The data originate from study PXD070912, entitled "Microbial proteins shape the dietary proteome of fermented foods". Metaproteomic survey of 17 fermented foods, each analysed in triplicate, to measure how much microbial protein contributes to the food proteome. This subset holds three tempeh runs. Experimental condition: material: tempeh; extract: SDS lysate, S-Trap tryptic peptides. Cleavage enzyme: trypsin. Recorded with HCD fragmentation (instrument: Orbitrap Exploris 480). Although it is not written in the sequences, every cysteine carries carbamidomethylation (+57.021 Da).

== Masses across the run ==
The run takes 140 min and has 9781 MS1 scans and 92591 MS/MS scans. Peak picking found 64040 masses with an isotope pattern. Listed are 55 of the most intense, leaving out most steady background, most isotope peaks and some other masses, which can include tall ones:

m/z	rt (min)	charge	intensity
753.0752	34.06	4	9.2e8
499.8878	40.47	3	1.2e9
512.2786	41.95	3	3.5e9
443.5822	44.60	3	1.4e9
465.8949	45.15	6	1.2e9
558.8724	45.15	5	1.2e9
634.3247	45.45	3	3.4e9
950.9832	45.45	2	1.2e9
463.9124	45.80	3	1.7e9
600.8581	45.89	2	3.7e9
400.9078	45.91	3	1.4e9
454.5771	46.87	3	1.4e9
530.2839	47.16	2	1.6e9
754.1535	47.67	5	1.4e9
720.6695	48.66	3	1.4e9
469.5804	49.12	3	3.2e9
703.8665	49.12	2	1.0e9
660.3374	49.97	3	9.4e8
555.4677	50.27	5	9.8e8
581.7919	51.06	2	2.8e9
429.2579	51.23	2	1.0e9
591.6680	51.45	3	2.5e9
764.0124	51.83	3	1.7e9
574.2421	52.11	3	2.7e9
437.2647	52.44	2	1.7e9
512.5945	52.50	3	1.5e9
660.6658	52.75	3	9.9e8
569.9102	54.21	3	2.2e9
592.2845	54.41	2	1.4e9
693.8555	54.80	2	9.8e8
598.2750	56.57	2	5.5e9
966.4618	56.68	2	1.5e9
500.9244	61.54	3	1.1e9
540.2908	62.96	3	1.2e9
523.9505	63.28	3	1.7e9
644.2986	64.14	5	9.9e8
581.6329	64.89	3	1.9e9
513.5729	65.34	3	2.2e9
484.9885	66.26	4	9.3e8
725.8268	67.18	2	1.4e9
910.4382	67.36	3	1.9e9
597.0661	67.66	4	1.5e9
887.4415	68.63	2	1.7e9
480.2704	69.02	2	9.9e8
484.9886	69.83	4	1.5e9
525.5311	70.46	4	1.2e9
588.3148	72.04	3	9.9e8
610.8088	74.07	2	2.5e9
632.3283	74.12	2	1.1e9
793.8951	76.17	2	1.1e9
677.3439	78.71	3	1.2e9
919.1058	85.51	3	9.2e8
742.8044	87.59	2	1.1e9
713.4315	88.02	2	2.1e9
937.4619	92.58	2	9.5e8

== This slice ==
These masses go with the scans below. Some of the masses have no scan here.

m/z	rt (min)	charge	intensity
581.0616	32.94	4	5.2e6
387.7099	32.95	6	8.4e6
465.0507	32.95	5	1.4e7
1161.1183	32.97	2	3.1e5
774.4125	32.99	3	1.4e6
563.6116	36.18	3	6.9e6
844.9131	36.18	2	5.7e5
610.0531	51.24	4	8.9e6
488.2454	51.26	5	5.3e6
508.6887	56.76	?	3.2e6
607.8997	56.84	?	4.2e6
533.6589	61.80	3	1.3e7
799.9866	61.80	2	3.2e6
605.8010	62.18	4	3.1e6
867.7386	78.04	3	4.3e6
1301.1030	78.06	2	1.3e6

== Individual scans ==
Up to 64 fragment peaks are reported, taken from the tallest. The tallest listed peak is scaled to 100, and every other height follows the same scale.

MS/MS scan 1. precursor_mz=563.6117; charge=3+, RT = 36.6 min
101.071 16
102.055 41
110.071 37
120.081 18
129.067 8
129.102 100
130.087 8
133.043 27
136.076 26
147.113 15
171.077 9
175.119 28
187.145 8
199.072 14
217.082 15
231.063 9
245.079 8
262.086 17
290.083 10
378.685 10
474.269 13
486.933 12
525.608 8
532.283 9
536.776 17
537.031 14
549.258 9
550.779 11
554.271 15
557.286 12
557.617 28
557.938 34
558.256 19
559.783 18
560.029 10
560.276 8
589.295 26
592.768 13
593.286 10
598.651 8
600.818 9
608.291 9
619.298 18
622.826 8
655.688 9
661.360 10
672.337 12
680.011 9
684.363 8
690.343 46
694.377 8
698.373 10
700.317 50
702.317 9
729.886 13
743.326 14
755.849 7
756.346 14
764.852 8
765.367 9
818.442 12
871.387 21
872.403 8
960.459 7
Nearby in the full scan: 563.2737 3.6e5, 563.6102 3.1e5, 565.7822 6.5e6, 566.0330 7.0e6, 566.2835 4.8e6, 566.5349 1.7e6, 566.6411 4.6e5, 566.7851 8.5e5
Call: DDADRVAQKTDEAVR, 99%
Peak annotations: 101.07 -> immonium Q; 102.06 -> immonium E; 175.12 -> y1; 231.06 -> b2; 474.27 -> y4; 550.78 -> b10^2+; 557.62 -> precursor-18^3+; 557.94 -> precursor-17^3+; 589.30 -> y5; 608.29 -> b11^2+; 672.34 -> y6-18; 690.34 -> y6; 694.38 -> y12^2+; 729.89 -> y13^2+; 743.33 -> b7; 818.44 -> y7; 871.39 -> b8

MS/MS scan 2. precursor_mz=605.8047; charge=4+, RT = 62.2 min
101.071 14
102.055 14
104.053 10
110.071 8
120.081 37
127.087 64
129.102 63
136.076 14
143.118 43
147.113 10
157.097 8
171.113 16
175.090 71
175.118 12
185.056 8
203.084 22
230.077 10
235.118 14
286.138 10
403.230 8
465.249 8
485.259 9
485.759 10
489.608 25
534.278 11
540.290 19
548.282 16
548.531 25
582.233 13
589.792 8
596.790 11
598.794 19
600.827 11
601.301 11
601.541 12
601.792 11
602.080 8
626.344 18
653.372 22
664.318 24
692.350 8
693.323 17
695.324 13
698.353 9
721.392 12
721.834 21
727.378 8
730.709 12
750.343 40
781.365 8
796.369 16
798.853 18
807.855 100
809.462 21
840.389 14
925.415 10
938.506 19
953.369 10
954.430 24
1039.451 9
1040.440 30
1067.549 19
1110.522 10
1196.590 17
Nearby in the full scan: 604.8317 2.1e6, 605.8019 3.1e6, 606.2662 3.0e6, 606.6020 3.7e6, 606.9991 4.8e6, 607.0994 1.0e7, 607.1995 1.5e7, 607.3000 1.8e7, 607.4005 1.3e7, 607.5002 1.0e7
Call: DNPHWTSDSKALQAFQKFGNK via the M+1 peak, 70%
Peak annotations: 101.07 -> immonium Q; 110.07 -> immonium H; 120.08 -> immonium F; 129.10 -> y1-18; 147.11 -> y1; 230.08 -> b2; 465.25 -> y4; 489.61 -> y13^3+; 534.28 -> y9^2+; 548.28 -> y19^4+; 548.53 -> y19^4+ isotope; 601.30 -> precursor-17^4+; 626.34 -> y11^2+; 698.35 -> y18^3+; 721.39 -> y6; 730.71 -> y19^3+; 953.37 -> b8; 1067.55 -> y9

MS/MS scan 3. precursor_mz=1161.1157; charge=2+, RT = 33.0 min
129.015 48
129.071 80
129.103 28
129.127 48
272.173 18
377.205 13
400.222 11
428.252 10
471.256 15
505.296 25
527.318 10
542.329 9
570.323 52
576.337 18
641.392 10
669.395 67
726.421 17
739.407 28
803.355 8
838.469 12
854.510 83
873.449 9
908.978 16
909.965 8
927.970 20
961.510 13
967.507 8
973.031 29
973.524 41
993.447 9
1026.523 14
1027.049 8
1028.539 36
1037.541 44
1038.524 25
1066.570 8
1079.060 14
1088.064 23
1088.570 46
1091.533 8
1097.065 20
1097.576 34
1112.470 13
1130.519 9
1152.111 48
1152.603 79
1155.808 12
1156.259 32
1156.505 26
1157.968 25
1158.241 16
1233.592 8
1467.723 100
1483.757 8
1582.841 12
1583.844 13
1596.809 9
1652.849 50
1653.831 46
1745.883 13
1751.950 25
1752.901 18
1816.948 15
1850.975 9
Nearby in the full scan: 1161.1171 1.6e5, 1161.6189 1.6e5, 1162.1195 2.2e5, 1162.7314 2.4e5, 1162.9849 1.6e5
Call: AAKEAVVGKPHHEEVYAKETK, 99%
Peak annotations: 129.10 -> y1-18; 377.21 -> y3; 400.22 -> b4; 428.25 -> internal KEAV; 471.26 -> b5; 505.30 -> y4; 542.33 -> a6; 570.32 -> b6; 576.34 -> y5; 669.40 -> b7; 726.42 -> b8; 739.41 -> y6; 838.47 -> y7; 854.51 -> b9; 873.45 -> b16^2+; 908.98 -> b17^2+; 961.51 -> y17^2+; 967.51 -> y8; 973.03 -> b18^2+; 1028.54 -> b19-18^2+; 1037.54 -> b19^2+; 1079.06 -> b20-18^2+; 1088.06 -> b20^2+; 1088.57 -> b20^2+ isotope; 1152.11 -> precursor-18^2+; 1152.60 -> precursor-17^2+; 1233.59 -> y10; 1467.72 -> y12; 1483.76 -> b14; 1582.84 -> b15; 1583.84 -> b15 isotope; 1652.85 -> y14; 1745.88 -> b16; 1816.95 -> b17; 1850.98 -> y16

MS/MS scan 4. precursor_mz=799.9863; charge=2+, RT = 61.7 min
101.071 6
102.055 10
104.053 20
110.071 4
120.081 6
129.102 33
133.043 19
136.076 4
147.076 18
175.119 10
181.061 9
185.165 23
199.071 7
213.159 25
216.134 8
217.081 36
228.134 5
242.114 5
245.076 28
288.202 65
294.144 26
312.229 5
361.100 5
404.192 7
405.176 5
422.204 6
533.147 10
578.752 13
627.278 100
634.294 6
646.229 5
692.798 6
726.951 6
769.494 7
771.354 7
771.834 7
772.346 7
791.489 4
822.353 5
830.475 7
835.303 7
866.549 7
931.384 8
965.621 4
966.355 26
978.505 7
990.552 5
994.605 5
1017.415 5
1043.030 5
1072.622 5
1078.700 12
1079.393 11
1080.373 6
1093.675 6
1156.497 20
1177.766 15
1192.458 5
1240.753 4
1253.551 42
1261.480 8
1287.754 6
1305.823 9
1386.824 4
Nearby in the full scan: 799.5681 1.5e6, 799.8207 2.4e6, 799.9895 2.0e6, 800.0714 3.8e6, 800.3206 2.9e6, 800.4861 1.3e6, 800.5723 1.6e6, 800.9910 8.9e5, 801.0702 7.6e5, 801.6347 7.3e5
Call: LVVSKNKPLVVQFQ, 99%
Peak annotations: 101.07 -> immonium Q; 120.08 -> immonium F; 147.08 -> y1; 185.17 -> a2; 213.16 -> b2; 294.14 -> y2; 312.23 -> b3; 404.19 -> y3-18; 405.18 -> y3-17; 422.20 -> y3; 726.95 -> b13^2+; 769.49 -> b7; 830.48 -> y7; 866.55 -> b8; 1072.62 -> y9; 1078.70 -> b10; 1177.77 -> b11; 1287.75 -> y11; 1305.82 -> b12; 1386.82 -> y12

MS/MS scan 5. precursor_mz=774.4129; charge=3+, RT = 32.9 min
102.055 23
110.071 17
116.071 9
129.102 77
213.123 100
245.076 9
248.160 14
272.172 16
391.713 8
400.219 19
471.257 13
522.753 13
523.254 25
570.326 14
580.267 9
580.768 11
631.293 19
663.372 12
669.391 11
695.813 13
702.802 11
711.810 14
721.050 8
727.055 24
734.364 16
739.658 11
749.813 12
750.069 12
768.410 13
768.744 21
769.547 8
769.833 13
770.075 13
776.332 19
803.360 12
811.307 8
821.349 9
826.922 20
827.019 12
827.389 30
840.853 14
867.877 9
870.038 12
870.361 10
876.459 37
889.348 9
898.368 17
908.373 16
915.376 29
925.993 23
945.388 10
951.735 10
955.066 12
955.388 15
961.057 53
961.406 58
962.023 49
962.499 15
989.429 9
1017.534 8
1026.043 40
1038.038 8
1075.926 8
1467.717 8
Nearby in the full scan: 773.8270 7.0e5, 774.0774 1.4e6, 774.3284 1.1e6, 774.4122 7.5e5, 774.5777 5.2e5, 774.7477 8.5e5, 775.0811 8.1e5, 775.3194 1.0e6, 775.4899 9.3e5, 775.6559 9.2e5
The same neutral mass as scan 3, at another charge and at about the same time. Shared peaks include that scan's b4, b5, b6, b7 and y12.
Call: AAKEAVVGKPHHEEVYAKETK, 90%
Peak annotations: 102.06 -> immonium E; 110.07 -> immonium H; 116.07 -> y2-17^2+; 129.10 -> y1-18; 248.16 -> y2; 400.22 -> b4; 471.26 -> b5; 570.33 -> b6; 669.39 -> b7; 727.06 -> y19^3+; 734.36 -> y12^2+; 768.41 -> precursor-18^3+; 768.74 -> precursor-17^3+; 826.92 -> y14^2+; 876.46 -> y15^2+; 925.99 -> y16^2+; 1026.04 -> y18^2+; 1467.72 -> y12

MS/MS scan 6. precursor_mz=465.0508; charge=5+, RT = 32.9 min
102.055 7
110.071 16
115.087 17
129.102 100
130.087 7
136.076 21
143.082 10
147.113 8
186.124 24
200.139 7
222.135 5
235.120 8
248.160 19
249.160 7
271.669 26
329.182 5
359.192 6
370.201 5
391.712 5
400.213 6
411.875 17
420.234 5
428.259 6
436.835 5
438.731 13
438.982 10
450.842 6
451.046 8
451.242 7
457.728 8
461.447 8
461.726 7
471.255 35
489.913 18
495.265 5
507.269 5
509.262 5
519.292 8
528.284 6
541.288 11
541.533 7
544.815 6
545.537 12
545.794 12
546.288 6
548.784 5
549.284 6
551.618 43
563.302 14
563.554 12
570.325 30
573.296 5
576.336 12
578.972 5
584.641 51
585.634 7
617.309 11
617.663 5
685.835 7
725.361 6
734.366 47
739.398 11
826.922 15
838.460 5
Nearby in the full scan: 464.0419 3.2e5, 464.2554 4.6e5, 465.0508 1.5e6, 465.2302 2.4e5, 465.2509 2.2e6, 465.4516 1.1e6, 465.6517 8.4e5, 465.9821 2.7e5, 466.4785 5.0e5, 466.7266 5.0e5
Same neutral mass as scan 5, at another charge and at about the same time. Shared peaks include that scan's b5, b6, y2, y12^2+ and y14^2+.
Call: AAKEAVVGKPHHEEVYAKETK, 99%
Peak annotations: 102.06 -> immonium E; 110.07 -> immonium H; 115.09 -> a2; 129.10 -> y1-18; 130.09 -> y1-17; 136.08 -> immonium Y; 143.08 -> b2; 147.11 -> y1; 186.12 -> internal GK; 200.14 -> internal AK; 235.12 -> internal PH; 248.16 -> y2; 329.18 -> internal AKE; 359.19 -> y3-18; 370.20 -> y6^2+; 411.88 -> y10^3+; 420.23 -> internal GKPH; 450.84 -> y20^5+; 451.05 -> y20^5+ isotope; 451.24 -> y20^5+ 2nd isotope; 461.45 -> precursor-18^5+; 471.26 -> b5; 489.91 -> y12^3+; 495.27 -> b14^3+; 528.28 -> b15^3+; 544.82 -> b11^2+; 548.78 -> y9^2+; 549.28 -> y9^2+ isotope; 551.62 -> y14^3+; 570.33 -> b6; 576.34 -> y5; 584.64 -> y15^3+; 617.31 -> y10^2+; 617.66 -> y16^3+; 685.84 -> y11^2+; 725.36 -> y12-18^2+; 734.37 -> y12^2+; 739.40 -> y6; 826.92 -> y14^2+; 838.46 -> y7

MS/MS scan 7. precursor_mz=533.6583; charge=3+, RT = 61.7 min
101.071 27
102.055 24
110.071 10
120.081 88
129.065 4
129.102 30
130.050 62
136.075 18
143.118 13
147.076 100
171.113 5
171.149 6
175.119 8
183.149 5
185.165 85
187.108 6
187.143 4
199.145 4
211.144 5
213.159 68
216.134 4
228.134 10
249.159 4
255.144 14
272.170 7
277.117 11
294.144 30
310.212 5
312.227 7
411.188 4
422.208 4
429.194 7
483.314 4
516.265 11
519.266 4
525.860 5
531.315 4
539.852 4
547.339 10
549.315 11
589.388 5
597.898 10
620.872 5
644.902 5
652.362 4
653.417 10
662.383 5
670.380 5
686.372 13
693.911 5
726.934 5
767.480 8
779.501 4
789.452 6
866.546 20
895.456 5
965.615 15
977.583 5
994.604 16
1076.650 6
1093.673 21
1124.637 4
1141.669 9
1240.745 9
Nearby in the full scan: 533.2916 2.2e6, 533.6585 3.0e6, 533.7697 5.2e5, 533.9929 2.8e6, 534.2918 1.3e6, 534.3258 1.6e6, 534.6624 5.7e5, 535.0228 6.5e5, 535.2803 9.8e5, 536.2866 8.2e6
Same neutral mass as scan 4, in a different charge state and at about the same time. Shared peaks include that scan's b2, b3, b8, y1, y2 and y3.
Call: LVVSKNKPLVVQFQ, 95%
Peak annotations: 101.07 -> immonium Q; 120.08 -> immonium F; 129.07 -> y1-18; 130.05 -> y1-17; 147.08 -> y1; 171.15 -> internal VV-28; 183.15 -> internal PL-28; 185.17 -> a2; 187.11 -> internal VS; 199.15 -> internal VV; 211.14 -> internal PL; 213.16 -> b2; 216.13 -> internal SK; 228.13 -> internal VQ; 277.12 -> y2-17; 294.14 -> y2; 310.21 -> internal PLV; 312.23 -> b3; 422.21 -> y3; 539.85 -> b10^2+; 589.39 -> b11^2+; 644.90 -> b12-17^2+; 653.42 -> b12^2+; 693.91 -> y12^2+; 866.55 -> b8

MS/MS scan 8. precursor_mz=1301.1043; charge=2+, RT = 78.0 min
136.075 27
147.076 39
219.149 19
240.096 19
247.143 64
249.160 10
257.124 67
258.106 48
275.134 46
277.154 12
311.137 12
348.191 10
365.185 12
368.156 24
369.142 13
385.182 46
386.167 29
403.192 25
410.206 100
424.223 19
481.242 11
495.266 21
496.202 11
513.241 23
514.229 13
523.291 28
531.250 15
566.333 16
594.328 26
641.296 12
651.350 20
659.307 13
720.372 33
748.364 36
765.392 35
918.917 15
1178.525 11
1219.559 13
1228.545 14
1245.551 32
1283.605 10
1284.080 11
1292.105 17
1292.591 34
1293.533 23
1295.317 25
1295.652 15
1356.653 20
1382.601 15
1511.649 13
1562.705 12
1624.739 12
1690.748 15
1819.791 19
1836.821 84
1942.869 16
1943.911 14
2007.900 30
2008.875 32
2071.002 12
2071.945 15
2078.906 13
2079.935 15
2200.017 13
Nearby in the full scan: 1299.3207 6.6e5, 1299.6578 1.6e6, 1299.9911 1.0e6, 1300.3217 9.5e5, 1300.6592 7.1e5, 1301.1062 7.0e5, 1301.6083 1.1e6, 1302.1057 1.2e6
Call: VFYLAGNPDIEHPETMQQQQQQ, 99%
Peak annotations: 136.08 -> immonium Y; 147.08 -> y1; 219.15 -> a2; 247.14 -> b2; 249.16 -> internal YL-28; 257.12 -> y2-18; 258.11 -> y2-17; 275.13 -> y2; 277.15 -> internal YL; 311.14 -> internal FY; 348.19 -> internal YLA; 385.18 -> y3-18; 386.17 -> y3-17; 403.19 -> y3; 410.21 -> b3; 424.22 -> internal FYL; 513.24 -> y4-18; 514.23 -> y4-17; 523.29 -> b4; 531.25 -> y4; 566.33 -> a5; 594.33 -> b5; 651.35 -> b6; 659.31 -> y5; 748.36 -> b7-17; 765.39 -> b7; 918.92 -> y15^2+; 1219.56 -> b21-17^2+; 1245.55 -> y10; 1292.11 -> precursor-18^2+; 1292.59 -> precursor-17^2+; 1356.65 -> b12; 1382.60 -> y11; 1511.65 -> y12; 1624.74 -> y13; 1819.79 -> y15-17; 1836.82 -> y15; 1942.87 -> b17; 2007.90 -> y17; 2078.91 -> y18

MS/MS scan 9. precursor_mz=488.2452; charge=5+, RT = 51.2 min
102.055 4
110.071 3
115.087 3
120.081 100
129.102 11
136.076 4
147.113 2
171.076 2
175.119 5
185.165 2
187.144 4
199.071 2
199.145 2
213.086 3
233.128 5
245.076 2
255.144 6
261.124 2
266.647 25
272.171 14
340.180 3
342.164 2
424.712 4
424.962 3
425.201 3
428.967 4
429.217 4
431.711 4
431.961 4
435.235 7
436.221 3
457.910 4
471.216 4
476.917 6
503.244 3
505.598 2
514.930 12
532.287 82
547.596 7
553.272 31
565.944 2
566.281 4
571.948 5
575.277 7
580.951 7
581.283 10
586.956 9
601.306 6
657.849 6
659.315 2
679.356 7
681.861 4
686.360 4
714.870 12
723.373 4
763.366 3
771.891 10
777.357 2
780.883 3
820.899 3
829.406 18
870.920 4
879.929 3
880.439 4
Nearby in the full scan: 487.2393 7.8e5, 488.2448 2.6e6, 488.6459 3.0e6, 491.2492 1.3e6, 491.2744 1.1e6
Call: PDKGENHARPVLGGNDTFPYPR, 99%
Peak annotations: 102.06 -> immonium E; 110.07 -> immonium H; 120.08 -> immonium F; 136.08 -> immonium Y; 175.12 -> y1; 213.09 -> b2; 233.13 -> internal PY-28; 255.14 -> y2-17; 261.12 -> internal PY; 266.65 -> y4^2+; 272.17 -> y2; 340.18 -> y5^2+; 435.24 -> y3; 457.91 -> b13^3+; 476.92 -> b14^3+; 503.24 -> b9^2+; 514.93 -> b15^3+; 532.29 -> y4; 553.27 -> b16^3+; 586.96 -> b17^3+; 601.31 -> b11^2+; 657.85 -> b12^2+; 679.36 -> y5; 686.36 -> b13^2+; 714.87 -> b14^2+; 771.89 -> b15^2+; 820.90 -> b16-17^2+; 829.41 -> b16^2+; 870.92 -> b17-18^2+; 879.93 -> b17^2+; 880.44 -> b17^2+ isotope

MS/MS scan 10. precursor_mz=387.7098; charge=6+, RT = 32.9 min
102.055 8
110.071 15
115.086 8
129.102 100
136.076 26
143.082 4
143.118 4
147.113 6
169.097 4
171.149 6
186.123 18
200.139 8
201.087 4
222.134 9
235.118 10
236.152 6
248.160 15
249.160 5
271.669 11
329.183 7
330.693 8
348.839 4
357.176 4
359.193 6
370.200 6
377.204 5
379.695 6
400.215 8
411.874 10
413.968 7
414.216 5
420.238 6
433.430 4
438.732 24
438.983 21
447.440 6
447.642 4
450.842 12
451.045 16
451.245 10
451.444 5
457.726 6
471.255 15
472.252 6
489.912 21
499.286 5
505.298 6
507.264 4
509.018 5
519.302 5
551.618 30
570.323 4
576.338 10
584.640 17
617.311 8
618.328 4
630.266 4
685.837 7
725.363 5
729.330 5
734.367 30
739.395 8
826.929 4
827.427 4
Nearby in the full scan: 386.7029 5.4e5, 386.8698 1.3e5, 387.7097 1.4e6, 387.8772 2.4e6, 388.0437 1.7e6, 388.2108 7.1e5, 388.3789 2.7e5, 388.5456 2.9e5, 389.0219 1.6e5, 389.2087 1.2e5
Same neutral mass as scan 3, at another charge and at about the same time. Shared peaks include scan 3's b4, b5, b6, y3, y4, y5 and y6.
Call: AAKEAVVGKPHHEEVYAKETK, 99%
Peak annotations: 102.06 -> immonium E; 110.07 -> immonium H; 115.09 -> a2; 129.10 -> y1-18; 136.08 -> immonium Y; 143.08 -> b2; 147.11 -> y1; 186.12 -> internal GK; 200.14 -> internal AK; 201.09 -> internal EA; 235.12 -> internal PH; 248.16 -> y2; 329.18 -> internal AKE; 359.19 -> y3-18; 370.20 -> y6^2+; 377.20 -> y3; 400.22 -> b4; 411.87 -> y10^3+; 420.24 -> internal GKPH; 471.26 -> b5; 489.91 -> y12^3+; 505.30 -> y4; 551.62 -> y14^3+; 570.32 -> b6; 576.34 -> y5; 584.64 -> y15^3+; 617.31 -> y10^2+; 630.27 -> internal PHHEE; 685.84 -> y11^2+; 725.36 -> y12-18^2+; 729.33 -> internal PHHEEV; 734.37 -> y12^2+; 739.40 -> y6; 826.93 -> y14^2+; 827.43 -> y14^2+ isotope

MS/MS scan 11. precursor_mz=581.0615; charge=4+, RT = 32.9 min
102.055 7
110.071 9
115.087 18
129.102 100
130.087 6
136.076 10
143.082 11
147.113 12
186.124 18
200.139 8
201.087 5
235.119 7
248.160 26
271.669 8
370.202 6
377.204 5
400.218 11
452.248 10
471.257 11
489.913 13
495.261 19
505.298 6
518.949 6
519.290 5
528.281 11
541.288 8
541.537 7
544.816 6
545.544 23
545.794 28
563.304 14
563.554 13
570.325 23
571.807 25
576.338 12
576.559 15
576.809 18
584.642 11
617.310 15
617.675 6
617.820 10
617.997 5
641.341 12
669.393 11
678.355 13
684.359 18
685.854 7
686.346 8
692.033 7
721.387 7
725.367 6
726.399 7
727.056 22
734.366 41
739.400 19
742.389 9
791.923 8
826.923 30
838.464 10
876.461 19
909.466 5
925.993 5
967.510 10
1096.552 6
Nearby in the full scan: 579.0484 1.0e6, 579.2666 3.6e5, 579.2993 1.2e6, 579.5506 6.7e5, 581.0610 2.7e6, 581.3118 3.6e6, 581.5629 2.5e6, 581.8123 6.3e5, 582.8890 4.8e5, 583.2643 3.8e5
Same neutral mass as scan 5, at another charge and at about the same time. Shared peaks include that scan's b6, b7, y2, y12^2+, y14^2+, y15^2+, y16^2+ and y19^3+.
Call: AAKEAVVGKPHHEEVYAKETK, 99%
Peak annotations: 102.06 -> immonium E; 110.07 -> immonium H; 115.09 -> a2; 129.10 -> y1-18; 130.09 -> y1-17; 136.08 -> immonium Y; 143.08 -> b2; 147.11 -> y1; 186.12 -> internal GK; 200.14 -> internal AK; 201.09 -> internal EA; 235.12 -> internal PH; 248.16 -> y2; 370.20 -> y6^2+; 377.20 -> y3; 400.22 -> b4; 452.25 -> b13^3+; 471.26 -> b5; 489.91 -> y12^3+; 495.26 -> b14^3+; 505.30 -> y4; 528.28 -> b15^3+; 544.82 -> b11^2+; 545.54 -> y19^4+; 545.79 -> y19^4+ isotope; 563.30 -> y20^4+; 563.55 -> y20^4+ isotope; 570.33 -> b6; 576.34 -> y5; 576.56 -> precursor-18^4+; 576.81 -> precursor-17^4+; 584.64 -> y15^3+; 617.31 -> y10^2+; 641.34 -> y17^3+; 669.39 -> b7; 684.36 -> y18^3+; 692.03 -> b19^3+; 721.39 -> y6-18; 725.37 -> y12-18^2+; 727.06 -> y19^3+; 734.37 -> y12^2+; 739.40 -> y6; 742.39 -> b14^2+; 791.92 -> b15^2+; 826.92 -> y14^2+; 838.46 -> y7; 876.46 -> y15^2+; 925.99 -> y16^2+; 967.51 -> y8; 1096.55 -> y9

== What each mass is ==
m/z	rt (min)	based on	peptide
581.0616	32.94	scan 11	AAKEAVVGKPHHEEVYAKETK
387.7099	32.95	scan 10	AAKEAVVGKPHHEEVYAKETK
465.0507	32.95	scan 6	AAKEAVVGKPHHEEVYAKETK
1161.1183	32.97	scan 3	AAKEAVVGKPHHEEVYAKETK
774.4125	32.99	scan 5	AAKEAVVGKPHHEEVYAKETK
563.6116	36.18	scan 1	DDADRVAQKTDEAVR
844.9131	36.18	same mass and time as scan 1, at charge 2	DDADRVAQKTDEAVR
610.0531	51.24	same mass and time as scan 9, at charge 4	PDKGENHARPVLGGNDTFPYPR
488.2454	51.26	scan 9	PDKGENHARPVLGGNDTFPYPR
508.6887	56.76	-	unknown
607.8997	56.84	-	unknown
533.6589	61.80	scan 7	LVVSKNKPLVVQFQ
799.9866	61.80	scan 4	LVVSKNKPLVVQFQ
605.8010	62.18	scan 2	DNPHWTSDSKALQAFQKFGNK via the M+1 peak (uncertain)
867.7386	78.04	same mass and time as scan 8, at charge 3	VFYLAGNPDIEHPETMQQQQQQ
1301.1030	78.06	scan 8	VFYLAGNPDIEHPETMQQQQQQ